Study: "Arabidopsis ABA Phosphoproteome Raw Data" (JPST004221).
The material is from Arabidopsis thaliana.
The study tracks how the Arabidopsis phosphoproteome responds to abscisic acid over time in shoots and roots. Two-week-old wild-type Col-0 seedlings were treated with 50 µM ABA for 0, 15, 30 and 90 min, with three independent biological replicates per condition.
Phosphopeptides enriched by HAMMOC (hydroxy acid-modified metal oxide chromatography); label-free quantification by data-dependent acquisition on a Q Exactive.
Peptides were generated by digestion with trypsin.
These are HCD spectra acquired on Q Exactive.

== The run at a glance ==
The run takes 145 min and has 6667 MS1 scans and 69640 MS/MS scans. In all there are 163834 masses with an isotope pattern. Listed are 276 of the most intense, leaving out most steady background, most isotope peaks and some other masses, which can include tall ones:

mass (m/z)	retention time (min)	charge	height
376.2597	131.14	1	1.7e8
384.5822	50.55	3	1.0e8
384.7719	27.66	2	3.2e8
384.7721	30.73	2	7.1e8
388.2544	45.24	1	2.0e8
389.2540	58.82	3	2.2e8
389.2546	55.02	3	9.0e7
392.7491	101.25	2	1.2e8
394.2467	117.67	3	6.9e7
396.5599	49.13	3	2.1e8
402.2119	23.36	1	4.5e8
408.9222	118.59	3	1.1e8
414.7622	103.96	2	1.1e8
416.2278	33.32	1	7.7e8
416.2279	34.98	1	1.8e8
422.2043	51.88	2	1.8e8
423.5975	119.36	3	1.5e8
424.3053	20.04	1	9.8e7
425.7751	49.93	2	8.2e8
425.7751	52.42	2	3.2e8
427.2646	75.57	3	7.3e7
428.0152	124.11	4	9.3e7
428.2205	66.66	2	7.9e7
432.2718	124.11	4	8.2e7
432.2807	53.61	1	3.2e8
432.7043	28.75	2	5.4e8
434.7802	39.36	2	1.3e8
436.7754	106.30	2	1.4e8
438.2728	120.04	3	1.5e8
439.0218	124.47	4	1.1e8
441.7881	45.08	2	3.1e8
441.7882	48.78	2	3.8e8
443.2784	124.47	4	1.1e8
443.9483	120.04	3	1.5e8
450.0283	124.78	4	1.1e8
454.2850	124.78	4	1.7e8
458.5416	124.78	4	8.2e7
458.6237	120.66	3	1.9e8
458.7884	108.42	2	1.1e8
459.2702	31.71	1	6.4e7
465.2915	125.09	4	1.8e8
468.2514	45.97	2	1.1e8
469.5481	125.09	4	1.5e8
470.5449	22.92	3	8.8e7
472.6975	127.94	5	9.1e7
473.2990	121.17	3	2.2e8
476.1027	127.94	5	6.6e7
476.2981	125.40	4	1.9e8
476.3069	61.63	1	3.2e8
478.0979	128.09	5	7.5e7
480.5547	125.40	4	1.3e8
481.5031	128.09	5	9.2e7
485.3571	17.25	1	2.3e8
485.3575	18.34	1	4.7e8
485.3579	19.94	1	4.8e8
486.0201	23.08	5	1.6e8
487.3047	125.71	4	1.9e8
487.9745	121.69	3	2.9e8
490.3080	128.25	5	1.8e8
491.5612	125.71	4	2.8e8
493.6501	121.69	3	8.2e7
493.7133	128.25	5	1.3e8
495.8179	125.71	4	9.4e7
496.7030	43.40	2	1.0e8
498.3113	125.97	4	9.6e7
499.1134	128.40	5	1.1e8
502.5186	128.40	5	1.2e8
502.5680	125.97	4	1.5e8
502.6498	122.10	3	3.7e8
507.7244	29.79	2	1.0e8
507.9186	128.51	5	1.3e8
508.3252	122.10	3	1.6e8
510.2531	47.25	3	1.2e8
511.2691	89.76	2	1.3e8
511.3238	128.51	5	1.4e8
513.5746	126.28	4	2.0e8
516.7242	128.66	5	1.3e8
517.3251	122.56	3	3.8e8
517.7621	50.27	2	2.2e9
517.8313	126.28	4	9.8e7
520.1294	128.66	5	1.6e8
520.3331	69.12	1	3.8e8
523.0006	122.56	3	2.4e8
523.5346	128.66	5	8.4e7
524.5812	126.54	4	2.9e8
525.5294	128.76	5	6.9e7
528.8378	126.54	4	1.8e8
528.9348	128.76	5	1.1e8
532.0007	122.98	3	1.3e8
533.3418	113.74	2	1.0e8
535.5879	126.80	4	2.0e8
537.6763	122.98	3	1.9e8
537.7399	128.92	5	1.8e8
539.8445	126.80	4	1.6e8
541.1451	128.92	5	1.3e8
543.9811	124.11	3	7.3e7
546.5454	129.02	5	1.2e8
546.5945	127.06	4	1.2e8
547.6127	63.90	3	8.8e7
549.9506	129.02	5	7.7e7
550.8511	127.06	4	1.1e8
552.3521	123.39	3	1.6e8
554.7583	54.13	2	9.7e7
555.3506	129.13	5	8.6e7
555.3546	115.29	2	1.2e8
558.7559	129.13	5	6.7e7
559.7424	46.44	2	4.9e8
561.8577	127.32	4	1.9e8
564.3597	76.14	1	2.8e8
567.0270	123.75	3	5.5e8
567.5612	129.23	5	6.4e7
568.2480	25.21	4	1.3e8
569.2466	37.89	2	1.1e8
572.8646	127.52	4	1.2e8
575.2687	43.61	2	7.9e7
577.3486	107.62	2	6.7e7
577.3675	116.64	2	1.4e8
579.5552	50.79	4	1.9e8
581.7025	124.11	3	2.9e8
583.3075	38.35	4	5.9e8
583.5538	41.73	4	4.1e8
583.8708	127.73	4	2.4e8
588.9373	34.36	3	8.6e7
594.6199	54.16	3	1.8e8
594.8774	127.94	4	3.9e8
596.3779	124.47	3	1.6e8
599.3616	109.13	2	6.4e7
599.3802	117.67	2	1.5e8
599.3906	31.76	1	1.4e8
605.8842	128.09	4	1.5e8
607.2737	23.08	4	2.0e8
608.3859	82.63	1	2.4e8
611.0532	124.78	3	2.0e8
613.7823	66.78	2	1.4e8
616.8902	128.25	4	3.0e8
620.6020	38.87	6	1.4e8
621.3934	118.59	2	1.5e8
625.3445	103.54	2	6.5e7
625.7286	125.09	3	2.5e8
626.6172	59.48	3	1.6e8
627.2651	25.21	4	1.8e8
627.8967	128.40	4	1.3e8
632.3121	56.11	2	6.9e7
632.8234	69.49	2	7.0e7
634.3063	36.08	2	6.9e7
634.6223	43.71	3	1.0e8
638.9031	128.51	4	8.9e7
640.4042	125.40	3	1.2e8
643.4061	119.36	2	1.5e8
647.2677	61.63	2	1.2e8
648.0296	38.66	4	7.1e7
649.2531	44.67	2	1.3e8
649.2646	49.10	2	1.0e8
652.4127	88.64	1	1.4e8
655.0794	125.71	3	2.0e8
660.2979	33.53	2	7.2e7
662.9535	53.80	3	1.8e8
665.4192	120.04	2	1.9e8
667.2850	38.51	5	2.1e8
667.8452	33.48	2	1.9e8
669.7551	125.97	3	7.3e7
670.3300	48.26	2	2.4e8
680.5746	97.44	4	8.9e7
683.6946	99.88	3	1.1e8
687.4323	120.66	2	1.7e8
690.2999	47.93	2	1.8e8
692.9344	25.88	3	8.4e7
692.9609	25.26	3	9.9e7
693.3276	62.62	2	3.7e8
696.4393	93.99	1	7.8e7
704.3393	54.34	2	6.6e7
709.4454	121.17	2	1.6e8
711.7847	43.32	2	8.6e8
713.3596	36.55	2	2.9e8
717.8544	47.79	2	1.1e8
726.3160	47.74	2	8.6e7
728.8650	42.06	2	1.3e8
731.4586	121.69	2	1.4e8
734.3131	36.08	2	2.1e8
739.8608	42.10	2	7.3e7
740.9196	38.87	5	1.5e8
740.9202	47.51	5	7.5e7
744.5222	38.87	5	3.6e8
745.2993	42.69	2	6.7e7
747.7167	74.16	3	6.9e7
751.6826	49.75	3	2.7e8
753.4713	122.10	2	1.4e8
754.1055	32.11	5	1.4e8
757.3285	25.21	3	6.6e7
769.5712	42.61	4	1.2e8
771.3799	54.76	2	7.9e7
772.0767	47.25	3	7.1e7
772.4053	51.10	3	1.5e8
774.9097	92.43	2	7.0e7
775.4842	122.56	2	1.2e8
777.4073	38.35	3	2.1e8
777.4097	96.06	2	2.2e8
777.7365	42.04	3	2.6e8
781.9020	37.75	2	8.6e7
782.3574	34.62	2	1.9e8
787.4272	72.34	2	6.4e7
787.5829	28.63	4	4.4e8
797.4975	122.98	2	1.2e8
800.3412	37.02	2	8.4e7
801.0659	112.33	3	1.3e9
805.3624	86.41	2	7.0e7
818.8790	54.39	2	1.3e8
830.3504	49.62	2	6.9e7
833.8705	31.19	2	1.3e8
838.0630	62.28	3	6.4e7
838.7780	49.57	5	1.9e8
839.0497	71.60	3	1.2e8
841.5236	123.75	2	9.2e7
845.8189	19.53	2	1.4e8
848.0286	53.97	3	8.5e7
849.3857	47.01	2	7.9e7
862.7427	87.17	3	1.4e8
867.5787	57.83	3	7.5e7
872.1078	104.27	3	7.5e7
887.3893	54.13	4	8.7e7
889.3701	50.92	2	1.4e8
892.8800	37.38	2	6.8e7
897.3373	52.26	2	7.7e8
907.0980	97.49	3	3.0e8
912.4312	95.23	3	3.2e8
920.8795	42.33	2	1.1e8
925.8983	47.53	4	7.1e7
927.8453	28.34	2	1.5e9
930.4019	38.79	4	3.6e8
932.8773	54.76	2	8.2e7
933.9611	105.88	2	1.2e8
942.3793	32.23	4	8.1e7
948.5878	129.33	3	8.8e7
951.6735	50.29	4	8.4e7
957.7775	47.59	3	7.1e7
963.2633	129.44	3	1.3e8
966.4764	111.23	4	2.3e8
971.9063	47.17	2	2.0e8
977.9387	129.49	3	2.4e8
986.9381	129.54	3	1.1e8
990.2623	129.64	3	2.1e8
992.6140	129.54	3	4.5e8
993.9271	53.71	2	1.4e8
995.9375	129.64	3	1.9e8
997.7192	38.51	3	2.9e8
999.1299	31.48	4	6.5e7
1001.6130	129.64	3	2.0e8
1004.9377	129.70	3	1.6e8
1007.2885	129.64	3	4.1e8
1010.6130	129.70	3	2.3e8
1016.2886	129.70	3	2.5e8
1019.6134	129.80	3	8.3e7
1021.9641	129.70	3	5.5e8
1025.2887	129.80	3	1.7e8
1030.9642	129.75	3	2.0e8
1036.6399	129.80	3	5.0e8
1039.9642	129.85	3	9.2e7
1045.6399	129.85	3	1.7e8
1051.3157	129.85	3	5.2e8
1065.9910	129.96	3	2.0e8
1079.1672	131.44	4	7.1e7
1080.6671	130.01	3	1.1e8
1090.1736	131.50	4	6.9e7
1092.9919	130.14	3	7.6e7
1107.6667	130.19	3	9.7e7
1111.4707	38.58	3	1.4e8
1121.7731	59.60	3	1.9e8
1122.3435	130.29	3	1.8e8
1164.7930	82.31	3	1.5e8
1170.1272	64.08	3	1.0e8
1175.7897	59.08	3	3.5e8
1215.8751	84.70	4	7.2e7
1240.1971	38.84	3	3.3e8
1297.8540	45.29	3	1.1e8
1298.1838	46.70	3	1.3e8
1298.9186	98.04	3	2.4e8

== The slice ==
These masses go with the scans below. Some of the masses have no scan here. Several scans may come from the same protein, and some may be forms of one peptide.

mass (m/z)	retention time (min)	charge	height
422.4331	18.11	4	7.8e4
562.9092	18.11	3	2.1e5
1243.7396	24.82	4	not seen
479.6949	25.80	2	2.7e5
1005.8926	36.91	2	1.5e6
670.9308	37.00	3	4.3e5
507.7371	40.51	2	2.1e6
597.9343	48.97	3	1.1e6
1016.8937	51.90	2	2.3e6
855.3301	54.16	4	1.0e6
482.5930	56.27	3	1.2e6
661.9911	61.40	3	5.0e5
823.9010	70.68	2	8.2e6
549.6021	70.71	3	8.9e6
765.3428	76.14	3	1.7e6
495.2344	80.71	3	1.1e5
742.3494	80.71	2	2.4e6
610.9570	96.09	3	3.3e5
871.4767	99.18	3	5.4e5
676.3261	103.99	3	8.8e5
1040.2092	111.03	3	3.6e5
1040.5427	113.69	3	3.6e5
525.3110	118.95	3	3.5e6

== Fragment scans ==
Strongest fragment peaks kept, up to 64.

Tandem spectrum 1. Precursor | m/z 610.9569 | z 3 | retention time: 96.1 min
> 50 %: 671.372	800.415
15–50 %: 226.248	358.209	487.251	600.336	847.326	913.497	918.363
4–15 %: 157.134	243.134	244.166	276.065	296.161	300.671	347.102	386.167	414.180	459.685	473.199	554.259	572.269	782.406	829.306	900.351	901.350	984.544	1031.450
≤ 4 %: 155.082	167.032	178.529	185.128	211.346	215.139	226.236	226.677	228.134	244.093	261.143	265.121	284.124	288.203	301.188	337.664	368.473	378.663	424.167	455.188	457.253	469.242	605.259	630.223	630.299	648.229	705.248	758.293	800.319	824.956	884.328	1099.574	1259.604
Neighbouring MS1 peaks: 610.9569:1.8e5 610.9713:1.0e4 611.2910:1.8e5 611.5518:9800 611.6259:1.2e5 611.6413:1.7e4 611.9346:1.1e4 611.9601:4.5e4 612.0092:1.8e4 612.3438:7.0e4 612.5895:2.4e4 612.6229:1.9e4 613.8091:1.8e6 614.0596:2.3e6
Ions assigned: 244.166 [y2+ +PK] | 301.188 [y3+ +G] | 358.209 [y4+ +G] | 487.251 [y5+ +E] | 600.336 [y6+ +I] | 300.671 [y6++] | 671.372 [y7+ +A] | 800.415 [y8+ +E] | 913.497 [y9+ +I] | 457.253 [y9++] | 984.544 [y10+ +A] | 1259.604 [y12+ +C(+57.02)D] | 630.299 [y12++] | 386.167 [b4+] | 473.199 [b5+ +S] | 572.269 [b6+ +V] | 847.326 [b8+ +C(+57.02)D] | 918.363 [b9+ +A] | 1031.450 [b10+ +I] | 469.242 [y5-H2O+] | 782.406 [y8-H2O+] | 455.188 [b5-H2O+] | 554.259 [b6-H2O+] | 900.351 [b9-H2O+] | 155.082 [int GP] | 157.134 [int AI-CO] | 185.128 [int AI] | 215.139 [int IE-CO] | 243.134 [int IE] | 244.093 [int QD] | 276.065 [int C(+57.02)D] | 347.102 [int C(+57.02)DA] | 901.350 [b9-H2O+ iso1]
Potential peptides:
1. AAQDSVC(+57.02)DAIEAIEGGPK: 99%
Source protein: Coproporphyrinogen-III oxidase 1, chloroplastic (CPX1, Q9LR75)

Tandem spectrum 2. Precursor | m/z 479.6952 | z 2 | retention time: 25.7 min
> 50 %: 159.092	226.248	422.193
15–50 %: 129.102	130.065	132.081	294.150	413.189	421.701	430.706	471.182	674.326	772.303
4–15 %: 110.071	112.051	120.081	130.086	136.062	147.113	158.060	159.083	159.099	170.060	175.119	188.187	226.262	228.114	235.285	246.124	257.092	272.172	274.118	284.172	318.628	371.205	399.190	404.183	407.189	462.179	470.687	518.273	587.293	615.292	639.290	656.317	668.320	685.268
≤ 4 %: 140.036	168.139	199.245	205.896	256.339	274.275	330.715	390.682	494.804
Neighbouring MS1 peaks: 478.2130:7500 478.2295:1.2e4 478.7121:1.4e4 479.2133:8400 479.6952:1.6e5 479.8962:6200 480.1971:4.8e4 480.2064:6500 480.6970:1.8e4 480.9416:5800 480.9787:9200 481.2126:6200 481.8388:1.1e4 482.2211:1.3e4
Ions assigned: 147.113 [y1+ +K] | 284.172 [y2+ +H] | 371.205 [y3+ +S] | 518.273 [y4+ +F] | 685.268 [y5+ +S(+79.97)] | 772.303 [y6+ +S] | 274.118 [b2+ +WS] | 129.102 [y1-H2O+] | 130.086 [y1-NH3+] | 587.293 [y5-H3PO4+] | 294.150 [y5-H3PO4++] | 674.326 [y6-H3PO4+] | 246.124 [a2+] | 430.706 [precursor-H3PO4++] | 470.687 [precursor-H2O++] | 471.182 [precursor-NH3++] | 110.071 [imm H] | 120.081 [imm F] | 159.092 [imm W]
Potential peptides:
1. WSS(+79.97)FSHK: 99%
Source protein: Transcriptional regulator ATRX-like protein (At3g27350, F4IWH1)

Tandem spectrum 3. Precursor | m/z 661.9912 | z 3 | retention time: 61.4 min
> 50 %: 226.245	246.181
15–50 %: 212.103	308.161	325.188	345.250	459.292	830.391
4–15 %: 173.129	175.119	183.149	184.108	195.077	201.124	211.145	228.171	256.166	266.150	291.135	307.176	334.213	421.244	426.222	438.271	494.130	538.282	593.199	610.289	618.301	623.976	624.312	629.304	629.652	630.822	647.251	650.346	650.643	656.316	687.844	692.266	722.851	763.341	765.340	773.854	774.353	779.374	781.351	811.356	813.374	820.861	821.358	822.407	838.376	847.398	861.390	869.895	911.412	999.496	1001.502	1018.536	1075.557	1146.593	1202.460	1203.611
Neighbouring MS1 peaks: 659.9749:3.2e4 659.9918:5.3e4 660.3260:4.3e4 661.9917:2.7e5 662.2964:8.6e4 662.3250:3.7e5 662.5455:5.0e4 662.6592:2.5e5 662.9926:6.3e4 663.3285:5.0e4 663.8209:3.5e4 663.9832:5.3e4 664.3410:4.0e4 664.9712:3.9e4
Ions assigned: 246.181 [y2+ +VK] | 345.250 [y3+ +V] | 173.129 [y3++] | 459.292 [y4+ +N] | 610.289 [y5+ +C(+47.98)] | 781.351 [y7+ +GN] | 838.376 [y8+ +G] | 773.854 [y15++] | 830.391 [y16++ +I] | 623.976 [y18+++ +PI] | 212.103 [b2+ +NP] | 325.188 [b3+ +I] | 438.271 [b4+ +I] | 1018.536 [b9+] | 1075.557 [b10+ +G] | 538.282 [b10++] | 1146.593 [b11+ +A] | 1203.611 [b12+ +G] | 630.822 [b13++ +G] | 687.844 [b14++ +N] | 763.341 [b15++ +C(+47.98)] | 869.895 [b17++ +NV] | 228.171 [y2-H2O+] | 765.340 [y15-NH3++] | 195.077 [b2-NH3+] | 307.176 [b3-H2O+] | 308.161 [b3-NH3+] | 421.244 [b4-NH3+] | 1001.502 [b9-NH3+] | 811.356 [b16-H2O++] | 861.390 [b17-NH3++] | 184.108 [a2+] | 656.316 [precursor-NH3+++] | 183.149 [int PI-CO] | 201.124 [int IS] | 211.145 [int PI] | 624.312 [y18+++ iso1] | 774.353 [y15++ iso1]
Potential peptides:
1. NPIISIHDQGAGGNC(+47.98)NVVK: 90%
Source protein: Probable phosphoribosylformylglycinamidine synthase, chloroplastic/mitochondrial (At1g74260, Q9M8D3)

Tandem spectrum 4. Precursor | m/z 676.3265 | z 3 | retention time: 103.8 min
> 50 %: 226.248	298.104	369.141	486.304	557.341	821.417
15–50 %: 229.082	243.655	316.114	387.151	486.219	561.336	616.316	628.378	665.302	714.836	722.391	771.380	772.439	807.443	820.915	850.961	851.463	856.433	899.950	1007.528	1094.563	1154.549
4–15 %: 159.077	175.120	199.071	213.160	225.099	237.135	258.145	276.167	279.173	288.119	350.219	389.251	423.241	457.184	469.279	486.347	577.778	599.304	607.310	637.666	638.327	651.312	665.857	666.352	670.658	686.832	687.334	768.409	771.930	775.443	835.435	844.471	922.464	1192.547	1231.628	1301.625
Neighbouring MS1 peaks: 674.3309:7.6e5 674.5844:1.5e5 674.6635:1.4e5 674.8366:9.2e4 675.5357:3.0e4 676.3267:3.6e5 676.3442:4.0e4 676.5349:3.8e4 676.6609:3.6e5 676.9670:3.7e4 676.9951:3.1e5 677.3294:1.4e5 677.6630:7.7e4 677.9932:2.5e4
Ions assigned: 175.120 [y1+ +R] | 276.167 [y2+ +T] | 389.251 [y3+ +I] | 486.304 [y4+ +P] | 243.655 [y4++] | 557.341 [y5+ +A] | 279.173 [y5++] | 628.378 [y6+ +A] | 775.443 [y7+ +F] | 1192.547 [y10+ +SYS(+79.97)] | 665.302 [y11++ +H] | 714.836 [y12++ +V] | 771.380 [y13++ +L] | 820.915 [y14++ +V] | 856.433 [y15++ +A] | 899.950 [y16++ +S] | 229.082 [b2+ +(+42.01)-GE] | 316.114 [b3+ +S] | 387.151 [b4+ +A] | 486.219 [b5+ +V] | 599.304 [b6+ +L] | 835.435 [b8+ +VH] | 922.464 [b9+ +S] | 469.279 [y4-NH3+] | 844.471 [y8-H3PO4+] | 1007.528 [y9-H3PO4+] | 1094.563 [y10-H3PO4+] | 1231.628 [y11-H3PO4+] | 616.316 [y11-H3PO4++] | 722.391 [y13-H3PO4++] | 771.930 [y14-H3PO4++] | 807.443 [y15-H3PO4++] | 850.961 [y16-H3PO4++] | 298.104 [b3-H2O+] | 369.141 [b4-H2O+] | 1154.549 [b11-H3PO4+] | 577.778 [b11-H3PO4++] | 1301.625 [b12-H3PO4+] | 651.312 [b12-H3PO4++] | 686.832 [b13-H3PO4++] | 288.119 [a3+] | 670.658 [precursor-NH3+++] | 159.077 [int SA] | 213.160 [int VL] | 225.099 [int HS] | 237.135 [int VH] | 258.145 [int SAV] | 350.219 [int LVH] | 687.334 [b13-H3PO4++ iso1] | 821.417 [y14++ iso1] | 851.463 [y16-H3PO4++ iso1]
Potential peptides:
1. (+42.01)-GESAVLVHSYS(+79.97)FAAPITR: 99%
Source protein: Transcriptional regulator ATRX-like protein (At3g27350, F4IWH1)

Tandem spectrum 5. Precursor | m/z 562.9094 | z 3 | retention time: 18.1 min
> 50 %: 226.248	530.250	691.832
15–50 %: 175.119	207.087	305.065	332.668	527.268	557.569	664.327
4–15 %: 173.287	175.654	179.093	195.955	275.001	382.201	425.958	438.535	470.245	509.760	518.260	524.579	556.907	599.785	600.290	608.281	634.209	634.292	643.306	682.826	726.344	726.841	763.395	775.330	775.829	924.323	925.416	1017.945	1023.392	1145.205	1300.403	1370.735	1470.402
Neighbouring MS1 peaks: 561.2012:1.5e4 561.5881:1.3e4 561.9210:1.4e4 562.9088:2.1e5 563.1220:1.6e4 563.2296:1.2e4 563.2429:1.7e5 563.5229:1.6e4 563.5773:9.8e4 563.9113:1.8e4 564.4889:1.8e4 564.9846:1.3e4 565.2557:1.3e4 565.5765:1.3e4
Ions assigned: 175.119 [y1+ +R] | 470.245 [y4+ +GTH] | 527.268 [y5+ +G] | 664.327 [y6+ +H] | 332.668 [y6++] | 763.395 [y7+ +V] | 382.201 [y7++] | 518.260 [y10++ +GSQ] | 599.785 [y11++ +Y] | 643.306 [y12++ +S] | 691.832 [y13++ +P] | 775.330 [y14++ +S(+79.97)] | 305.065 [b2+ +HS(+79.97)] | 924.323 [b8+] | 1023.392 [b9+ +V] | 682.826 [y13-H2O++] | 726.344 [y14-H3PO4++] | 207.087 [b2-H3PO4+] | 925.416 [b9-H3PO4+] | 530.250 [precursor-H3PO4+++] | 556.907 [precursor-H2O+++] | 600.290 [y11++ iso1] | 726.841 [y14-H3PO4++ iso1] | 775.829 [y14++ iso1]
Potential peptides:
1. HS(+79.97)PSYGSQVHGGTHR: 99%
Source protein: Plant UBX domain-containing protein 9 (PUX9, Q4V3D3)

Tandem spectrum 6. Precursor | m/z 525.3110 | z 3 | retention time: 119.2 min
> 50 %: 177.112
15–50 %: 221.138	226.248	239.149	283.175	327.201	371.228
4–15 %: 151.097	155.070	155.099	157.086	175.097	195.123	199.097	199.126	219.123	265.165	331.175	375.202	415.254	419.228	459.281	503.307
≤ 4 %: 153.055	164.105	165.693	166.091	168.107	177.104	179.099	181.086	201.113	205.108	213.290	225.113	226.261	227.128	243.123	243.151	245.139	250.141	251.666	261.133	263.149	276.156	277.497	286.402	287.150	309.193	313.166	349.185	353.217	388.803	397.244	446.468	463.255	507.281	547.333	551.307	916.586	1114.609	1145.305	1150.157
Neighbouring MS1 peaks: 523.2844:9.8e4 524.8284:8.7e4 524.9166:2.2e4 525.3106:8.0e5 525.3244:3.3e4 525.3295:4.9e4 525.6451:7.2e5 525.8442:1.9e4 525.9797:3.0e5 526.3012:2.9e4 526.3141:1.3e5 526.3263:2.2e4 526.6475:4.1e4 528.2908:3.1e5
Ions assigned: nothing assigned
Potential peptides: none found

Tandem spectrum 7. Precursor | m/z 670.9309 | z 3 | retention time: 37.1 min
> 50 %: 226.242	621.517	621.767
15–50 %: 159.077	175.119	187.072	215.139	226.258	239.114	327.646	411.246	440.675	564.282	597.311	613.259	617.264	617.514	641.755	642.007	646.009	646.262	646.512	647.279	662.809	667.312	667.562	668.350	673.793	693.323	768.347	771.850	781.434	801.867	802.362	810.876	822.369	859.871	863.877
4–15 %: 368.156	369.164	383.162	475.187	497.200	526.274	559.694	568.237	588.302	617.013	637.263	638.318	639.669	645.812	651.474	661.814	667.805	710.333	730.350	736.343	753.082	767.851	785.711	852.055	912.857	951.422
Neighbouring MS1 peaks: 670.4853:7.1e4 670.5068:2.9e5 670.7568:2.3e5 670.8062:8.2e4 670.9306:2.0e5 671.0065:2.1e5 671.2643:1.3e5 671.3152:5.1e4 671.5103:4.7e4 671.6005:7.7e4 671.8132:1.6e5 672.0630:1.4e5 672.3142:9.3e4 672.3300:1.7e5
Ions assigned: 175.119 [y1+ +R] | 564.282 [y4+ +EM(+15.99)I] | 693.323 [y5+ +E] | 822.369 [y6+ +E] | 673.793 [y11++] | 771.850 [y13++ +PV] | 912.857 [y15++ +DS(+79.97)] | 187.072 [b2+ +DA] | 559.694 [b10++] | 863.877 [y15-H3PO4++] | 159.077 [a2+]
Potential peptides:
1. DADS(+79.97)PVHSNDAEEEM(+15.99)IR: 98%
Source protein: Plant UBX domain-containing protein 9 (PUX9, Q4V3D3)

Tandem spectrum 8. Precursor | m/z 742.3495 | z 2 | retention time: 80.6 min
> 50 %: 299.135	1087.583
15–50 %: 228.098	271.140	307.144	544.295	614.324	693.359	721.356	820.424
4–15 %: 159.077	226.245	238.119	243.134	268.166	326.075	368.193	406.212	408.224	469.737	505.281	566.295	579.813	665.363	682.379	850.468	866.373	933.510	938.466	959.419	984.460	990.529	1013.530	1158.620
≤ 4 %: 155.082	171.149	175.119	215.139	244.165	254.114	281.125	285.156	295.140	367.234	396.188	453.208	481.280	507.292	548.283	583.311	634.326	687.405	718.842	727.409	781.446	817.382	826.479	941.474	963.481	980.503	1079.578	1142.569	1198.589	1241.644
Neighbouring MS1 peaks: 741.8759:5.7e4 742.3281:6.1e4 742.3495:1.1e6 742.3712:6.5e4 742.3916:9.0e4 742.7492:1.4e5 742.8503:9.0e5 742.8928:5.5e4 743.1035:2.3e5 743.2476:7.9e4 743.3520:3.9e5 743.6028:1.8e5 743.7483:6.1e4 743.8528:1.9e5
Ions assigned: 307.144 [y2+ +C(+57.02)K] | 406.212 [y3+ +V] | 505.281 [y4+ +V] | 634.326 [y5+ +E] | 721.356 [y6+ +S] | 820.424 [y7+ +V] | 933.510 [y8+ +I] | 990.529 [y9+ +G] | 1087.583 [y10+ +P] | 544.295 [y10++] | 1158.620 [y11+ +A] | 579.813 [y11++] | 159.077 [b2+ +SA] | 326.075 [b3+ +S(+79.97)] | 614.324 [y12-H3PO4++] | 228.098 [b3-H3PO4+] | 299.135 [b4-H3PO4+] | 396.188 [b5-H3PO4+] | 453.208 [b6-H3PO4+] | 566.295 [b7-H3PO4+] | 665.363 [b8-H3PO4+] | 980.503 [b11-H3PO4+] | 1079.578 [b12-H3PO4+] | 693.359 [precursor-H3PO4++] | 155.082 [int PG] | 268.166 [int PGI] | 367.234 [int PGIV] | 583.311 [int PGIVSE]
Potential peptides:
1. SAS(+79.97)APGIVSEVVC(+57.02)K: 98%
Source protein: U-box domain-containing protein 2 (PUB2, Q5XEZ8)

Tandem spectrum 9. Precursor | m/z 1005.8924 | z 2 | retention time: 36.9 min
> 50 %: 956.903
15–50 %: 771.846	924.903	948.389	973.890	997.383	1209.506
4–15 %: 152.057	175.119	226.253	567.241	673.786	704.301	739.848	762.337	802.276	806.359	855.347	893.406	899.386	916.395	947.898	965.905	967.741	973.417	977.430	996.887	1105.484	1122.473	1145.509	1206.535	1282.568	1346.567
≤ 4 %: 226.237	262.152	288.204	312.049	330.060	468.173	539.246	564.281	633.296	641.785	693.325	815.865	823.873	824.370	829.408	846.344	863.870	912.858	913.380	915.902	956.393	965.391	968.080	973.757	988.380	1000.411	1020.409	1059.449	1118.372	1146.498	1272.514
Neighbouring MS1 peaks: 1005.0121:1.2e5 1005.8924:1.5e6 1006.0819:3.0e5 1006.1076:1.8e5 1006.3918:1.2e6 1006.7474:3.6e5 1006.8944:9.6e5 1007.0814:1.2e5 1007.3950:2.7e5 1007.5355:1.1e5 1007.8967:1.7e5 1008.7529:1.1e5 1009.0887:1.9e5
The same neutral mass as scan 7, in a different charge state and at about the same time. Recurring here: that scan's y1+, y4+, y5+, y11++, y13++ and y15++.
Ions assigned: 175.119 [y1+ +R] | 288.204 [y2+ +I] | 564.281 [y4+ +EM(+15.99)] | 693.325 [y5+ +E] | 893.406 [y7+ +AE] | 1122.473 [y9+ +ND] | 1209.506 [y10+ +S] | 1346.567 [y11+ +H] | 673.786 [y11++] | 771.846 [y13++ +PV] | 855.347 [y14++ +S(+79.97)] | 912.858 [y15++ +D] | 802.276 [b7+] | 1118.372 [b10+ +SND] | 829.408 [y7-CH4SO+] | 1145.509 [y10-CH4SO+] | 1282.568 [y11-CH4SO+] | 641.785 [y11-CH4SO++] | 739.848 [y13-CH4SO++] | 806.359 [y14-H3PO4++] | 846.344 [y14-H2O++] | 863.870 [y15-H3PO4++] | 899.386 [y16-H3PO4++] | 468.173 [b5-H3PO4+] | 567.241 [b6-H3PO4+] | 704.301 [b7-H3PO4+] | 1020.409 [b10-H3PO4+] | 956.903 [precursor-H3PO4++] | 973.890 [precursor-CH4SO++] | 996.887 [precursor-H2O++] | 997.383 [precursor-NH3++]
Potential peptides:
1. DADS(+79.97)PVHSNDAEEEM(+15.99)IR: 99%
Source protein: Plant UBX domain-containing protein 9 (PUX9, Q4V3D3)

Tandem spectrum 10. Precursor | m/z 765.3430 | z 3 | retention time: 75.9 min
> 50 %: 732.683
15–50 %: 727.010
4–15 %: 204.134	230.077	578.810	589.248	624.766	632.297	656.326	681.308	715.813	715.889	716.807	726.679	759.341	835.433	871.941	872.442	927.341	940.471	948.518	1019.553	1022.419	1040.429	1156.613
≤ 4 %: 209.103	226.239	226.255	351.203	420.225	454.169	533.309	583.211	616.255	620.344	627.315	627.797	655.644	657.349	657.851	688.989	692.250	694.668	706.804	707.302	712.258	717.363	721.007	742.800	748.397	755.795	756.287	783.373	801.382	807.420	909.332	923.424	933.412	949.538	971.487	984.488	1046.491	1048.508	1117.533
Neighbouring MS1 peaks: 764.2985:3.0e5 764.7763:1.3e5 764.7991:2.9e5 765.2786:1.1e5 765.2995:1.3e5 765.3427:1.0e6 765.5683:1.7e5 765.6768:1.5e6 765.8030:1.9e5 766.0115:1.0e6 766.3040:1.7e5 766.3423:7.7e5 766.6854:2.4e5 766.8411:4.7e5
Ions assigned: 204.134 [y2+ +GK] | 351.203 [y3+ +F] | 933.412 [y8+] | 1046.491 [y9+ +L] | 1117.533 [y10+ +A] | 627.797 [y11++ +H] | 688.989 [y18+++] | 230.077 [b2+ +ND] | 454.169 [b4+ +SH] | 583.211 [b5+ +E] | 712.258 [b6+ +E] | 927.341 [b8+ +NT] | 1040.429 [b9+ +I] | 589.248 [b10++ +H] | 624.766 [b11++ +A] | 681.308 [b12++ +L] | 420.225 [y4-H3PO4+] | 533.309 [y5-H3PO4+] | 620.344 [y6-H3PO4+] | 748.397 [y7-H3PO4+] | 835.433 [y8-H3PO4+] | 948.518 [y9-H3PO4+] | 1019.553 [y10-H3PO4+] | 1156.613 [y11-H3PO4+] | 578.810 [y11-H3PO4++] | 783.373 [y14-NH3++] | 807.420 [y15-H3PO4++] | 871.941 [y16-H3PO4++] | 940.471 [y17-H3PO4++] | 909.332 [b8-H2O+] | 1022.419 [b9-H2O+] | 616.255 [b11-NH3++] | 715.813 [b13-H2O++] | 923.424 [b17-H3PO4++] | 732.683 [precursor-H3PO4+++] | 759.341 [precursor-H2O+++] | 209.103 [int HA] | 872.442 [y16-H3PO4++ iso1]
Potential peptides:
1. NDSHEENTIHALSQSIS(+79.97)FGK: 85%
2. NDSHEENTIHALSQS(+79.97)ISFGK: 10%
Positional isomers that this scan does not fully resolve.
Source protein: Transcriptional regulator ATRX-like protein (At3g27350, F4IWH1)

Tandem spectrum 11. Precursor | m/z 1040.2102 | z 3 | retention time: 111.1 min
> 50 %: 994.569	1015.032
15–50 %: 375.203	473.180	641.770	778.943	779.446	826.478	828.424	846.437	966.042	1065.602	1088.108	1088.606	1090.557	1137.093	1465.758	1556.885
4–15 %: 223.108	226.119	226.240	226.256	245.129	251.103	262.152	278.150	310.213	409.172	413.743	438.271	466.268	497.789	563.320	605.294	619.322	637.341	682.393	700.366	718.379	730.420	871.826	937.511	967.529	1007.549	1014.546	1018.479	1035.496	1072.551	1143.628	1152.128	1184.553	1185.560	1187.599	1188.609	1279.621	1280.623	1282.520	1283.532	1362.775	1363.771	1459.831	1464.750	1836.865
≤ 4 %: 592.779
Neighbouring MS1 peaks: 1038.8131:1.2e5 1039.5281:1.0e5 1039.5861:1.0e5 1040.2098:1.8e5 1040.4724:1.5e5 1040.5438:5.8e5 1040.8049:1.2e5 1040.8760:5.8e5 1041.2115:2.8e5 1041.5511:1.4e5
Ions assigned: 262.152 [y2+ +SR] | 826.478 [y8+] | 413.743 [y8++] | 994.569 [y10+ +PA] | 497.789 [y10++] | 1065.602 [y11+ +A] | 1362.775 [y14+ +PSL] | 1459.831 [y15+ +P] | 730.420 [y15++] | 1556.885 [y16+ +P] | 778.943 [y16++] | 1015.032 [y20++] | 1137.093 [y22++ +PF] | 251.103 [b2+ +SY] | 409.172 [b4+ +GT] | 605.294 [b6+ +PV] | 718.379 [b7+ +L] | 846.437 [b8+ +Q] | 1090.557 [b10+ +PF] | 966.042 [y20-H3PO4++] | 1088.108 [y22-H3PO4++] | 1152.128 [y23-H3PO4++] | 700.366 [b7-H2O+] | 828.424 [b8-H2O+] | 1072.551 [b10-H2O+] | 1464.750 [b14-H3PO4+] | 1836.865 [b17-NH3+] | 223.108 [a2+] | 1007.549 [precursor-H3PO4+++] | 226.119 [int QP] | 245.129 [int PF] | 310.213 [int PVL] | 438.271 [int PVLQ] | 466.268 [int PPSLA] | 473.180 [int PPPT(+79.97)] | 563.320 [int PPPSLA] | 682.393 [int PVLQPF] | 779.446 [y16++ iso1] | 1088.606 [y22-H3PO4++ iso1] | 1363.771 [y14+ iso1] | 1465.758 [b14-H3PO4+ iso1]
Potential peptides:
1. SYGTPVLQPFPPPT(+79.97)PPPSLAPAPTGPVISR: 90%
Source protein: mRNA-decapping enzyme-like protein (At1g08370, Q9SJF3)

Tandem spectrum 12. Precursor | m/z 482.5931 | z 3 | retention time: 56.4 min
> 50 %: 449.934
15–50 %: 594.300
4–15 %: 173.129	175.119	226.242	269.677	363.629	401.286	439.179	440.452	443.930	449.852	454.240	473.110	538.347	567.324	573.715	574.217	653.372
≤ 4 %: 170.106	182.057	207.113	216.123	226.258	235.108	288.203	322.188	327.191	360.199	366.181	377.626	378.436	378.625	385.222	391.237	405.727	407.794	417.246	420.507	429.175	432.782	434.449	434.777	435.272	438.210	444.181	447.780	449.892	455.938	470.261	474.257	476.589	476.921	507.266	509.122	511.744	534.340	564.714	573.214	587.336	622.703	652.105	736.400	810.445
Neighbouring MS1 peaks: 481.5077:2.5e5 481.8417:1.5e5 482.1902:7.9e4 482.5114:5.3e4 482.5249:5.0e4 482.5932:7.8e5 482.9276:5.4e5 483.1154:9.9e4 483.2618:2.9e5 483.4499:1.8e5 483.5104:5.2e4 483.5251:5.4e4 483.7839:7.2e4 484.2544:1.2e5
Ions assigned: 175.119 [y1+ +R] | 288.203 [y2+ +L] | 401.286 [y3+ +L] | 538.347 [y4+ +H] | 269.677 [y4++] | 653.372 [y5+ +D] | 327.191 [y5++] | 391.237 [y6++ +K] | 447.780 [y7++ +I] | 385.222 [b3+ +RLD] | 454.240 [b4-H3PO4+] | 567.324 [b5-H3PO4+] | 810.445 [b7-H3PO4+] | 405.727 [b7-H3PO4++] | 474.257 [b8-H3PO4++] | 587.336 [b10-H3PO4++] | 449.934 [precursor-H3PO4+++] | 476.589 [precursor-H2O+++] | 476.921 [precursor-NH3+++]
Potential peptides:
1. RLDS(+79.97)IKDHLLR: 99%
Source protein: AT4G01090 protein (At4g01090, Q9M155)

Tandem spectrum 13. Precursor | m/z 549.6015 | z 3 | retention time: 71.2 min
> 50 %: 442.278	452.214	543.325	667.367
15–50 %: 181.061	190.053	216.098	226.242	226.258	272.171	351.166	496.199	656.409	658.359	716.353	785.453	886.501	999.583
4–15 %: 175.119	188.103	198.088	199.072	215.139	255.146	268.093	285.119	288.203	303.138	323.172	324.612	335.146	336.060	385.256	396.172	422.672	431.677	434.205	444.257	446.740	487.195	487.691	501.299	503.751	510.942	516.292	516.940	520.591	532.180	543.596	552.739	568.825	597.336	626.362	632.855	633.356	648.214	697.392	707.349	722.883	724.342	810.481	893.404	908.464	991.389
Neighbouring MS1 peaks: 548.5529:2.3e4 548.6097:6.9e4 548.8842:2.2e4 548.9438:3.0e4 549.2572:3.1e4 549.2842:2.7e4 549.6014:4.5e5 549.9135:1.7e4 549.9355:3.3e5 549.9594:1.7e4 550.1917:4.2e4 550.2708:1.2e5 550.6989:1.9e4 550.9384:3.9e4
Ions assigned: 175.119 [y1+ +R] | 272.171 [y2+ +P] | 385.256 [y3+ +L] | 442.278 [y4+ +G] | 543.325 [y5+ +T] | 656.409 [y6+ +L] | 785.453 [y7+ +E] | 886.501 [y8+ +T] | 999.583 [y9+ +L] | 568.825 [y10++ +H] | 597.336 [y11++ +G] | 632.855 [y12++ +A] | 716.353 [y13++ +S(+79.97)] | 520.591 [y14+++ +Q] | 216.098 [b2+ +SQ] | 648.214 [b6+] | 324.612 [b6++] | 431.677 [b8++ +LT] | 991.389 [b9+ +E] | 496.199 [b9++] | 552.739 [b10++ +L] | 255.146 [y2-NH3+] | 667.367 [y13-H3PO4++] | 707.349 [y13-H2O++] | 198.088 [b2-H2O+] | 199.072 [b2-NH3+] | 285.119 [b3-H3PO4+] | 422.672 [b8-H2O++] | 893.404 [b9-H3PO4+] | 487.195 [b9-H2O++] | 503.751 [b10-H3PO4++] | 188.103 [a2+] | 516.940 [precursor-H3PO4+++] | 543.596 [precursor-H2O+++] | 215.139 [int LT] | 633.356 [y12++ iso1]
Potential peptides:
1. SQS(+79.97)AGHLTELTGLPR: 99%
Source protein: Probable aminotransferase ACS10 (ACS10, Q9LQ10)

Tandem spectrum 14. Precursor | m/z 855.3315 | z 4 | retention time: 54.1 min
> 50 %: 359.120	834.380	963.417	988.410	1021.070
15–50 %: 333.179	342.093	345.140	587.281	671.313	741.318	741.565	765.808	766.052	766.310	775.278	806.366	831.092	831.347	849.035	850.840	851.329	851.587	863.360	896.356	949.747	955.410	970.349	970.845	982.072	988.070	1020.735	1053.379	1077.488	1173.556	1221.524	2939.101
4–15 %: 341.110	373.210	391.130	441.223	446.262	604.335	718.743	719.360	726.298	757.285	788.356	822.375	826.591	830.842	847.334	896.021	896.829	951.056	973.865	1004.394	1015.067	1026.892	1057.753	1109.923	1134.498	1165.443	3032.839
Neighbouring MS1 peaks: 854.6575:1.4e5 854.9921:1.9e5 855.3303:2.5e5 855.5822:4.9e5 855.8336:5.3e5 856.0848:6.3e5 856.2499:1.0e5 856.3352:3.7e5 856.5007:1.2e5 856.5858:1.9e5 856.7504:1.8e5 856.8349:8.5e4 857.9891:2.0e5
Ions assigned: 441.223 [y3+ +HER] | 671.313 [y5+ +TE] | 834.380 [y6+ +Y] | 963.417 [y7+ +E] | 1173.556 [y9+ +PI] | 587.281 [y9++] | 788.356 [y13++] | 896.021 [y23+++] | 1020.735 [y26+++ +PNY] | 765.808 [y26++++] | 359.120 [b3+ +NDE] | 341.110 [b3-H2O+] | 342.093 [b3-NH3+] | 830.842 [precursor-H3PO4++++] | 831.092 [precursor-H3PO4++++ iso1] | 831.347 [precursor-H3PO4++++ iso2] | 896.356 [y23+++ iso1] | 1021.070 [y26+++ iso1]
Potential peptides:
1. NDEPNYGS(+79.97)DSSS(+79.97)KNTSSSNNPIEYTEHER: 5%
2. NDEPNYGS(+79.97)DSSSKNTS(+79.97)SSNNPIEYTEHER: 5%
3. NDEPNYGS(+79.97)DSS(+79.97)SKNTSSSNNPIEYTEHER: 5%
4. NDEPNYGS(+79.97)DS(+79.97)SSKNTSSSNNPIEYTEHER: 5%
Positional isomers that this scan does not fully resolve.
Source protein: AT4G01090 protein (At4g01090, Q9M155), if the peptide is right

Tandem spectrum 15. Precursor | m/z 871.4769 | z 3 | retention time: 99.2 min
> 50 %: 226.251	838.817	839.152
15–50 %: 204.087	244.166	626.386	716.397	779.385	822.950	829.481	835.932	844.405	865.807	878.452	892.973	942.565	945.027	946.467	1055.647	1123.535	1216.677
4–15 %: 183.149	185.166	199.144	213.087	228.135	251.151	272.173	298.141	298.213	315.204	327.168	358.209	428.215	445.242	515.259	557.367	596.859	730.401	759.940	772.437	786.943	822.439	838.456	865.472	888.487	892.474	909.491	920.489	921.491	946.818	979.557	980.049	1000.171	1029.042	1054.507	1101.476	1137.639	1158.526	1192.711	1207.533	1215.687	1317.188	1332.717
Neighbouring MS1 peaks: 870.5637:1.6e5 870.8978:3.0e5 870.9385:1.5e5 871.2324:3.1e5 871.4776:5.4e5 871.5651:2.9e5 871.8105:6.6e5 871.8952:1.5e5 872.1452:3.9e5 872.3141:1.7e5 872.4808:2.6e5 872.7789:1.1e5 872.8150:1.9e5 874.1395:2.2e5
Ions assigned: 244.166 [y2+ +PK] | 358.209 [y3+ +N] | 445.242 [y4+ +S] | 716.397 [y7+ +SAI] | 829.481 [y8+ +I] | 942.565 [y9+ +L] | 1055.647 [y10+ +L] | 1192.711 [y11+ +H] | 596.859 [y11++] | 759.940 [y14++ +PTQ] | 945.027 [y18++] | 557.367 [b5+] | 920.489 [b8+ +S(+79.97)PV] | 779.385 [b14++] | 835.932 [b15++ +L] | 892.474 [b16++ +L] | 428.215 [y4-NH3+] | 838.456 [y16-NH3++] | 626.386 [b6-H3PO4+] | 730.401 [b14-H3PO4++] | 786.943 [b15-H3PO4++] | 838.817 [precursor-H3PO4+++] | 865.472 [precursor-H2O+++] | 865.807 [precursor-NH3+++] | 251.151 [int HL] | 327.168 [int PTQ] | 839.152 [precursor-H3PO4+++ iso1] | 892.973 [b16++ iso1] | 921.491 [b8+ iso1]
Potential peptides:
1. KLTTLS(+79.97)PVSSPTQHLLISAISNPK: 98%
Source protein: Probable aminotransferase ACS10 (ACS10, Q9LQ10)

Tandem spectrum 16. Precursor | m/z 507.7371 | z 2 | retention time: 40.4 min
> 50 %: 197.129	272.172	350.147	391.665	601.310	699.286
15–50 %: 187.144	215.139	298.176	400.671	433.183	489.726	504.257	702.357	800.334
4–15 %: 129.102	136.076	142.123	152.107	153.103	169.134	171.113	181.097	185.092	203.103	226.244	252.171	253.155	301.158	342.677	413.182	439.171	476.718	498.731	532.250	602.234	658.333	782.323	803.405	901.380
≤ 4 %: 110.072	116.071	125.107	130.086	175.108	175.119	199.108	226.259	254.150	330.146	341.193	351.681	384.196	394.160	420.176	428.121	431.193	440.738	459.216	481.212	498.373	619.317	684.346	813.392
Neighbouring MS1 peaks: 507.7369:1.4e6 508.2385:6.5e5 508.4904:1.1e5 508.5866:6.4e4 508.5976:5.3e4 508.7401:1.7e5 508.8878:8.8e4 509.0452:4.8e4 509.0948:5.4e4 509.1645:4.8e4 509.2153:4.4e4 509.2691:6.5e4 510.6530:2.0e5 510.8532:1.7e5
Ions assigned: 175.119 [y1+ +R] | 272.172 [y2+ +P] | 439.171 [y3+ +S(+79.97)] | 602.234 [y4+ +Y] | 699.286 [y5+ +P] | 350.147 [y5++] | 800.334 [y6+ +T] | 400.671 [y6++] | 901.380 [y7+ +T] | 215.139 [b2+ +LT] | 341.193 [y3-H3PO4+] | 504.257 [y4-H3PO4+] | 601.310 [y5-H3PO4+] | 301.158 [y5-H3PO4++] | 702.357 [y6-H3PO4+] | 782.323 [y6-H2O+] | 351.681 [y6-H3PO4++] | 391.665 [y6-H2O++] | 803.405 [y7-H3PO4+] | 197.129 [b2-H2O+] | 298.176 [b3-H2O+] | 187.144 [a2+] | 498.731 [precursor-H2O++] | 171.113 [int TP-CO] | 175.108 [int TT-CO] | 181.097 [int TP-H2O] | 185.092 [int TT-H2O] | 199.108 [int TP] | 203.103 [int TT] | 428.121 [int PYS(+79.97)] | 136.076 [imm Y]
Potential peptides:
1. LTTPYS(+79.97)PR: 99%
Source protein: AT4G01090 protein (At4g01090, Q9M155)

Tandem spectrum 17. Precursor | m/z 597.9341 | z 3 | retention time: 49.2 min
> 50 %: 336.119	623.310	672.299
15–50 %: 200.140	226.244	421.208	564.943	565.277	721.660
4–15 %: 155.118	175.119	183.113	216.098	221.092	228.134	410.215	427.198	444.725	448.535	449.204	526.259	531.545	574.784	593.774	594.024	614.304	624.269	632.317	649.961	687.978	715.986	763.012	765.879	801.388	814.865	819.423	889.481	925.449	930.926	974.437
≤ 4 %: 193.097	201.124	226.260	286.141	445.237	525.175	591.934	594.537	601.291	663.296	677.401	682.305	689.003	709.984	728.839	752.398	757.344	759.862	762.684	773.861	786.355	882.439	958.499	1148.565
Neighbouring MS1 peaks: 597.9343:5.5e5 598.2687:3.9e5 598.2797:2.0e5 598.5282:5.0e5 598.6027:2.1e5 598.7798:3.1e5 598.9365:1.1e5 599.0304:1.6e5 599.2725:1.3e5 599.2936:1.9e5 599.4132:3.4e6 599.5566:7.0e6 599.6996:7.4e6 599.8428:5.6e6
Ions assigned: 175.119 [y1+ +R] | 819.423 [y7+] | 410.215 [y7++] | 672.299 [y11++] | 728.839 [y12++ +L] | 786.355 [y13++ +D] | 814.865 [y14++ +G] | 221.092 [b2+ +YG] | 336.119 [b3+ +D] | 449.204 [b4+ +L] | 444.725 [y8-H3PO4++] | 526.259 [y9-H3PO4++] | 1148.565 [y10-H3PO4+] | 574.784 [y10-H3PO4++] | 663.296 [y11-H2O++] | 765.879 [y14-H3PO4++] | 193.097 [a2+] | 421.208 [a4+] | 565.277 [precursor-H3PO4+++] | 591.934 [precursor-H2O+++] | 286.141 [int GDL] | 525.175 [int PPYS(+79.97)]
Potential peptides:
1. YGDLPPYS(+79.97)PVSSHHR: 99%
Source protein: AT4G01090 protein (At4g01090, Q9M155)

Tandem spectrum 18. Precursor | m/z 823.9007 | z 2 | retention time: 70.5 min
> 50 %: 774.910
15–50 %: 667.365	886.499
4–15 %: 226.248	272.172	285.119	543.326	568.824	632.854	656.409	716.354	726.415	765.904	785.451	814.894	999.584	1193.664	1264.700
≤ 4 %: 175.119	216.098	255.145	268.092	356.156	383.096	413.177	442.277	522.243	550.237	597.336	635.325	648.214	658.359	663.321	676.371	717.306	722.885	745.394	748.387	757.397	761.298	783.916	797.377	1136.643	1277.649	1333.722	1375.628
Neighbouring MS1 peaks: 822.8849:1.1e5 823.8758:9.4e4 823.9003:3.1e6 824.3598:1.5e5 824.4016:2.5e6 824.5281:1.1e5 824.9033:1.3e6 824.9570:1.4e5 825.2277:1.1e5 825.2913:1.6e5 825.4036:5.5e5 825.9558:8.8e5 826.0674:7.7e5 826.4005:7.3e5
Same neutral mass as scan 13, at another charge. Shared peaks include that scan's y6+, y7+, y8+, y9+, y10++, y11++, y12++ and y13++.
Ions assigned: 175.119 [y1+ +R] | 272.172 [y2+ +P] | 442.277 [y4+ +GL] | 543.326 [y5+ +T] | 656.409 [y6+ +L] | 785.451 [y7+ +E] | 886.499 [y8+ +T] | 999.584 [y9+ +L] | 1136.643 [y10+ +H] | 568.824 [y10++] | 1193.664 [y11+ +G] | 597.336 [y11++] | 1264.700 [y12+ +A] | 632.854 [y12++] | 716.354 [y13++ +S(+79.97)] | 216.098 [b2+ +SQ] | 383.096 [b3+ +S(+79.97)] | 648.214 [b6+ +AGH] | 761.298 [b7+ +L] | 1375.628 [b13+] | 255.145 [y2-NH3+] | 1333.722 [y13-H3PO4+] | 667.365 [y13-H3PO4++] | 285.119 [b3-H3PO4+] | 356.156 [b4-H3PO4+] | 413.177 [b5-H3PO4+] | 550.237 [b6-H3PO4+] | 663.321 [b7-H3PO4+] | 1277.649 [b13-H3PO4+] | 774.910 [precursor-H3PO4++] | 814.894 [precursor-H2O++]
Potential peptides:
1. SQS(+79.97)AGHLTELTGLPR: 99%
Source protein: Probable aminotransferase ACS10 (ACS10, Q9LQ10)

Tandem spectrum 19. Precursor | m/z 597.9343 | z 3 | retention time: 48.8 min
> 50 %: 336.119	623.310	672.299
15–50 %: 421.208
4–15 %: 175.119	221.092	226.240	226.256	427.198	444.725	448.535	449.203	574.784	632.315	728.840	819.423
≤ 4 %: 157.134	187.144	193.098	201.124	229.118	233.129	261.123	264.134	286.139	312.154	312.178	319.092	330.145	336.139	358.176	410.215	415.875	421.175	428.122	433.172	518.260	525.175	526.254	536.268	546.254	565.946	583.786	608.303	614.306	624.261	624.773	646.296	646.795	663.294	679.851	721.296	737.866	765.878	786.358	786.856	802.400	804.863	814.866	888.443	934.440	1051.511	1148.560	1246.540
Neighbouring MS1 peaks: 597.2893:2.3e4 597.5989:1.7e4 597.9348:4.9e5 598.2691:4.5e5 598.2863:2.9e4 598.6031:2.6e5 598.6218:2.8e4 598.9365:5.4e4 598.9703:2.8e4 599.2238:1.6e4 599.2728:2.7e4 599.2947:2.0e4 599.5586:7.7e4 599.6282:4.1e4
The same precursor as scan 17 and at about the same time. Shared peaks include scan 17's b4+, y1+, y7+, y7++, y11++, y12++, y13++ and y14++.
Ions assigned: 175.119 [y1+ +R] | 312.178 [y2+ +H] | 536.268 [y4+ +SH] | 312.154 [y5++ +S] | 819.423 [y7+ +PV] | 410.215 [y7++] | 1246.540 [y10+ +PYS(+79.97)] | 672.299 [y11++ +P] | 728.840 [y12++ +L] | 786.358 [y13++ +D] | 814.866 [y14++ +G] | 221.092 [b2+ +YG] | 336.119 [b3+ +D] | 449.203 [b4+ +L] | 546.254 [b5+ +P] | 518.260 [y4-H2O+] | 802.400 [y7-NH3+] | 888.443 [y8-H3PO4+] | 444.725 [y8-H3PO4++] | 1051.511 [y9-H3PO4+] | 526.254 [y9-H3PO4++] | 1148.560 [y10-H3PO4+] | 574.784 [y10-H3PO4++] | 663.294 [y11-H2O++] | 679.851 [y12-H3PO4++] | 765.878 [y14-H3PO4++] | 193.098 [a2+] | 421.208 [a4+] | 201.124 [int DL-CO] | 229.118 [int DL] | 233.129 [int PY-CO] | 261.123 [int PY] | 286.139 [int GDL] | 358.176 [int PPY] | 428.122 [int PYS(+79.97)] | 525.175 [int PPYS(+79.97)] | 721.296 [int PPYS(+79.97)PV] | 786.856 [y13++ iso1]
Potential peptides:
1. YGDLPPYS(+79.97)PVSSHHR: 99%
Source protein: AT4G01090 protein (At4g01090, Q9M155)

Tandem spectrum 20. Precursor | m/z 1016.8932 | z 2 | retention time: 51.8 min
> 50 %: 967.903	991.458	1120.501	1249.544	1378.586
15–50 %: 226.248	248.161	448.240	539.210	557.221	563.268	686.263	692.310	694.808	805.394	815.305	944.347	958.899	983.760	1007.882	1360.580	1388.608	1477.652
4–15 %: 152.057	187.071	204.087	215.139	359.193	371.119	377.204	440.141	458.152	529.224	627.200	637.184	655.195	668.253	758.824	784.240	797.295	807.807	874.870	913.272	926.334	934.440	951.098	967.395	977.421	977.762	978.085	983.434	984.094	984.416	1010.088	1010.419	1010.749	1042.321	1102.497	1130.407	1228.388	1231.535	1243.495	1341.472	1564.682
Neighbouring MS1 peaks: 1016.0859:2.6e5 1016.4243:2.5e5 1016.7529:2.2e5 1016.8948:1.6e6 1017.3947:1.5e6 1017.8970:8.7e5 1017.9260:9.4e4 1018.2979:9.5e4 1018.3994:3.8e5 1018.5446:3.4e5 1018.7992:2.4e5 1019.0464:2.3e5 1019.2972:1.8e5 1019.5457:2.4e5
Ions assigned: 248.161 [y2+ +TK] | 377.204 [y3+ +E] | 448.240 [y4+ +A] | 563.268 [y5+ +D] | 692.310 [y6+ +E] | 805.394 [y7+ +I] | 934.440 [y8+ +E] | 991.458 [y9+ +G] | 1120.501 [y10+ +E] | 1249.544 [y11+ +E] | 1378.586 [y12+ +E] | 1477.652 [y13+ +V] | 1564.682 [y14+ +S] | 187.071 [b2+ +GE] | 655.195 [b6+] | 784.240 [b7+ +E] | 1042.321 [b9+ +EE] | 1228.388 [b11+ +GE] | 1341.472 [b12+ +I] | 359.193 [y3-H2O+] | 1102.497 [y10-H2O+] | 1231.535 [y11-H2O+] | 1360.580 [y12-H2O+] | 874.870 [y16-H3PO4++] | 371.119 [b4-H3PO4+] | 458.152 [b5-H3PO4+] | 557.221 [b6-H3PO4+] | 637.184 [b6-H2O+] | 686.263 [b7-H3PO4+] | 815.305 [b8-H3PO4+] | 944.347 [b9-H3PO4+] | 1130.407 [b11-H3PO4+] | 1243.495 [b12-H3PO4+] | 627.200 [a6+] | 967.903 [precursor-H3PO4++] | 1007.882 [precursor-H2O++]
Potential peptides:
1. GEDS(+79.97)SVEEEGEIEDAETK: 95%
2. GEDSS(+79.97)VEEEGEIEDAETK: 5%
Positional isomers that this scan does not fully resolve.
Source protein: AAA-ATPase At1g43910 (At1g43910, Q9LP11)

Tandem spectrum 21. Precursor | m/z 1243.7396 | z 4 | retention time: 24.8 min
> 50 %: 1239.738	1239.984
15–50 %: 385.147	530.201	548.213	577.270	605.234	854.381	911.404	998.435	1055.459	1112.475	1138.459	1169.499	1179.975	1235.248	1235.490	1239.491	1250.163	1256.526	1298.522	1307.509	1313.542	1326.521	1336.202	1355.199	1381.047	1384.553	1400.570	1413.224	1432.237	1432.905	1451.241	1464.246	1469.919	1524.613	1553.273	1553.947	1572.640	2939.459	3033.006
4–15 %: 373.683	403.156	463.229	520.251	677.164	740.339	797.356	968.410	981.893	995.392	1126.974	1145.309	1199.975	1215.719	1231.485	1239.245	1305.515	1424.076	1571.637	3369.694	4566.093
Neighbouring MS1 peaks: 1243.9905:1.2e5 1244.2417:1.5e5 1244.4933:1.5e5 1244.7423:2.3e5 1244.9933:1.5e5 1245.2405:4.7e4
Ions assigned: nothing assigned
Potential peptides: no peptide assigned

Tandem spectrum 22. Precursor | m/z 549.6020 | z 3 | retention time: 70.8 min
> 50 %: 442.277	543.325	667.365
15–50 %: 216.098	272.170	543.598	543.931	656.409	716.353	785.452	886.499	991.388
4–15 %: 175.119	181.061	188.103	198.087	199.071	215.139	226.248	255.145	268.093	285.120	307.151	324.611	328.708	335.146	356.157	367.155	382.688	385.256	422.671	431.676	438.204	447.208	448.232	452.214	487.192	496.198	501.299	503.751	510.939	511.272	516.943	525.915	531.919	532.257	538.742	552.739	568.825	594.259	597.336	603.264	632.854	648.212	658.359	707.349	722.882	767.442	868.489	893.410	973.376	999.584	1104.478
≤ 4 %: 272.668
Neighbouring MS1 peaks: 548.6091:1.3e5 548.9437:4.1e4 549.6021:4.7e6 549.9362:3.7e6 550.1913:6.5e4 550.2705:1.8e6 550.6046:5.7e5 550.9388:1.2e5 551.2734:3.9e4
Same precursor as scan 13 and at about the same time. Shared peaks include that scan's y6+, y7+, y8+, y9+, y10++, y11++, y12++ and y13++.
Ions assigned: 175.119 [y1+ +R] | 272.170 [y2+ +P] | 385.256 [y3+ +L] | 442.277 [y4+ +G] | 543.325 [y5+ +T] | 656.409 [y6+ +L] | 328.708 [y6++] | 785.452 [y7+ +E] | 886.499 [y8+ +T] | 999.584 [y9+ +L] | 568.825 [y10++ +H] | 597.336 [y11++ +G] | 632.854 [y12++ +A] | 716.353 [y13++ +S(+79.97)] | 216.098 [b2+ +SQ] | 648.212 [b6+] | 324.611 [b6++] | 431.676 [b8++ +LT] | 991.388 [b9+ +E] | 496.198 [b9++] | 1104.478 [b10+ +L] | 552.739 [b10++] | 603.264 [b11++ +T] | 255.145 [y2-NH3+] | 767.442 [y7-H2O+] | 868.489 [y8-H2O+] | 667.365 [y13-H3PO4++] | 707.349 [y13-H2O++] | 198.087 [b2-H2O+] | 199.071 [b2-NH3+] | 285.120 [b3-H3PO4+] | 356.157 [b4-H3PO4+] | 382.688 [b8-H3PO4++] | 422.671 [b8-H2O++] | 893.410 [b9-H3PO4+] | 973.376 [b9-H2O+] | 447.208 [b9-H3PO4++] | 487.192 [b9-H2O++] | 503.751 [b10-H3PO4++] | 594.259 [b11-H2O++] | 188.103 [a2+] | 516.943 [precursor-H3PO4+++] | 543.598 [precursor-H2O+++] | 543.931 [precursor-NH3+++] | 215.139 [int LT]
Potential peptides:
1. SQS(+79.97)AGHLTELTGLPR: 99%
Source protein: Probable aminotransferase ACS10 (ACS10, Q9LQ10)

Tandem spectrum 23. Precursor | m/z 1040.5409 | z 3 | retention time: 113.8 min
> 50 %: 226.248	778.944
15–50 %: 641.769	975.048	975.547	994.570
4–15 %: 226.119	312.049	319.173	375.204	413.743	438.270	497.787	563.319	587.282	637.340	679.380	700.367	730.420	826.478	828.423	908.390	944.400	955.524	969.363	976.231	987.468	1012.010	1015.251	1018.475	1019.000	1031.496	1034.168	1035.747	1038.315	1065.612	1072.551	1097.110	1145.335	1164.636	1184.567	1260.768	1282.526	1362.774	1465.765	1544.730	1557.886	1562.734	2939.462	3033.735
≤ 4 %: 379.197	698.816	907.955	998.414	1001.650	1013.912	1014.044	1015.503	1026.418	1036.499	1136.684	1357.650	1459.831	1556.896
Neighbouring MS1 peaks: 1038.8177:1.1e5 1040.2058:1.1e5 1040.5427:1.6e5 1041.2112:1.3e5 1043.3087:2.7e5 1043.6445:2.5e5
Ions assigned: 826.478 [y8+] | 413.743 [y8++] | 994.570 [y10+ +PA] | 497.787 [y10++] | 1065.612 [y11+ +A] | 1362.774 [y14+ +PSL] | 1459.831 [y15+ +P] | 730.420 [y15++] | 1556.896 [y16+ +P] | 778.944 [y16++] | 975.048 [y20++] | 1097.110 [y22++ +PF] | 1562.734 [b14+] | 587.282 [b6-H3PO4+] | 700.367 [b7-H3PO4+] | 828.423 [b8-H3PO4+] | 908.390 [b8-H2O+] | 1072.551 [b10-H3PO4+] | 1544.730 [b14-H2O+] | 226.119 [int QP] | 379.197 [int PPPS] | 438.270 [int PVLQ] | 563.319 [int PPPSLA] | 637.340 [int PFPPPT] | 975.547 [y20++ iso1] | 1557.886 [y16+ iso1]
Potential peptides:
1. SYGT(+79.97)PVLQPFPPPTPPPSLAPAPTGPVISR as its M+1 isotope: 45%
2. S(+79.97)YGTPVLQPFPPPTPPPSLAPAPTGPVISR as its M+1 isotope: 45%
Positional isomers that this scan does not fully resolve.
Source protein: mRNA-decapping enzyme-like protein (At1g08370, Q9SJF3)

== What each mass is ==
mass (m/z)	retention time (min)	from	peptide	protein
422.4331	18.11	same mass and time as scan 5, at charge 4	HS(+79.97)PSYGSQVHGGTHR	PUX9
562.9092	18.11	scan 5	HS(+79.97)PSYGSQVHGGTHR	PUX9
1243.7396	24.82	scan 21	not assigned	-
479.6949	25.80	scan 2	WSS(+79.97)FSHK	Transcriptional regulator ATRX-like protein (F4IWH1)
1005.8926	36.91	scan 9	DADS(+79.97)PVHSNDAEEEM(+15.99)IR	PUX9
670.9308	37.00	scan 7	DADS(+79.97)PVHSNDAEEEM(+15.99)IR	PUX9
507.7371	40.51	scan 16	LTTPYS(+79.97)PR	AT4G01090 protein (Q9M155)
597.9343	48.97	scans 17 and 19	YGDLPPYS(+79.97)PVSSHHR	AT4G01090 protein (Q9M155)
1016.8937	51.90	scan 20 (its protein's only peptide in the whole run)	GEDS(+79.97)SVEEEGEIEDAETK (site uncertain)	At1g43910 (rests on one peptide)
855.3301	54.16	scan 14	NDEPNYGS(+79.97)DSSS(+79.97)KNTSSSNNPIEYTEHER (only a guess)	AT4G01090 protein (Q9M155), if the peptide is right
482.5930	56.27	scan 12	RLDS(+79.97)IKDHLLR	AT4G01090 protein (Q9M155)
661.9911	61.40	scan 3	NPIISIHDQGAGGNC(+47.98)NVVK	At1g74260
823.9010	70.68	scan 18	SQS(+79.97)AGHLTELTGLPR	ACS10
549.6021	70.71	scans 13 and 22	SQS(+79.97)AGHLTELTGLPR	ACS10
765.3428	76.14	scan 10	NDSHEENTIHALSQSIS(+79.97)FGK (site uncertain)	Transcriptional regulator ATRX-like protein (F4IWH1)
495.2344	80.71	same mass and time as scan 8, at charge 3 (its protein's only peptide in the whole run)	SAS(+79.97)APGIVSEVVC(+57.02)K	PUB2 (rests on one peptide)
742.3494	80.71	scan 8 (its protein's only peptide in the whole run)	SAS(+79.97)APGIVSEVVC(+57.02)K	PUB2 (rests on one peptide)
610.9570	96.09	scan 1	AAQDSVC(+57.02)DAIEAIEGGPK	CPX1
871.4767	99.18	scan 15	KLTTLS(+79.97)PVSSPTQHLLISAISNPK	ACS10
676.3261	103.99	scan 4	(+42.01)-GESAVLVHSYS(+79.97)FAAPITR	Transcriptional regulator ATRX-like protein (F4IWH1)
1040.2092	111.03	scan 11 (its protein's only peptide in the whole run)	SYGTPVLQPFPPPT(+79.97)PPPSLAPAPTGPVISR	At1g08370 (rests on one peptide)
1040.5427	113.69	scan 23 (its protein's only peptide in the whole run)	SYGT(+79.97)PVLQPFPPPTPPPSLAPAPTGPVISR as its M+1 isotope (site uncertain)	At1g08370 (rests on one peptide)
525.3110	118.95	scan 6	not assigned	-

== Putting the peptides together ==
- Scans 2, 4 and 10: 3 peptides of Transcriptional regulator ATRX-like protein (At3g27350, F4IWH1). These scans cover residues 2-39 and 50-56 of its 319 residues.
- Scans 5, 7 and 9: 2 peptides of Plant UBX domain-containing protein 9 (PUX9, Q4V3D3). These scans cover residues 163-194 of its 469 residues.
- Scans 12, 16, 17 and 19: 3 peptides of AT4G01090 protein (At4g01090, Q9M155). These scans cover residues 82-92, 211-225 and 251-258 of its 714 residues. Scan 14 may belong here too.
- Scans 13, 15, 18 and 22: 2 peptides of Probable aminotransferase ACS10 (ACS10, Q9LQ10). These scans cover residues 100-114 and 419-442 of its 557 residues.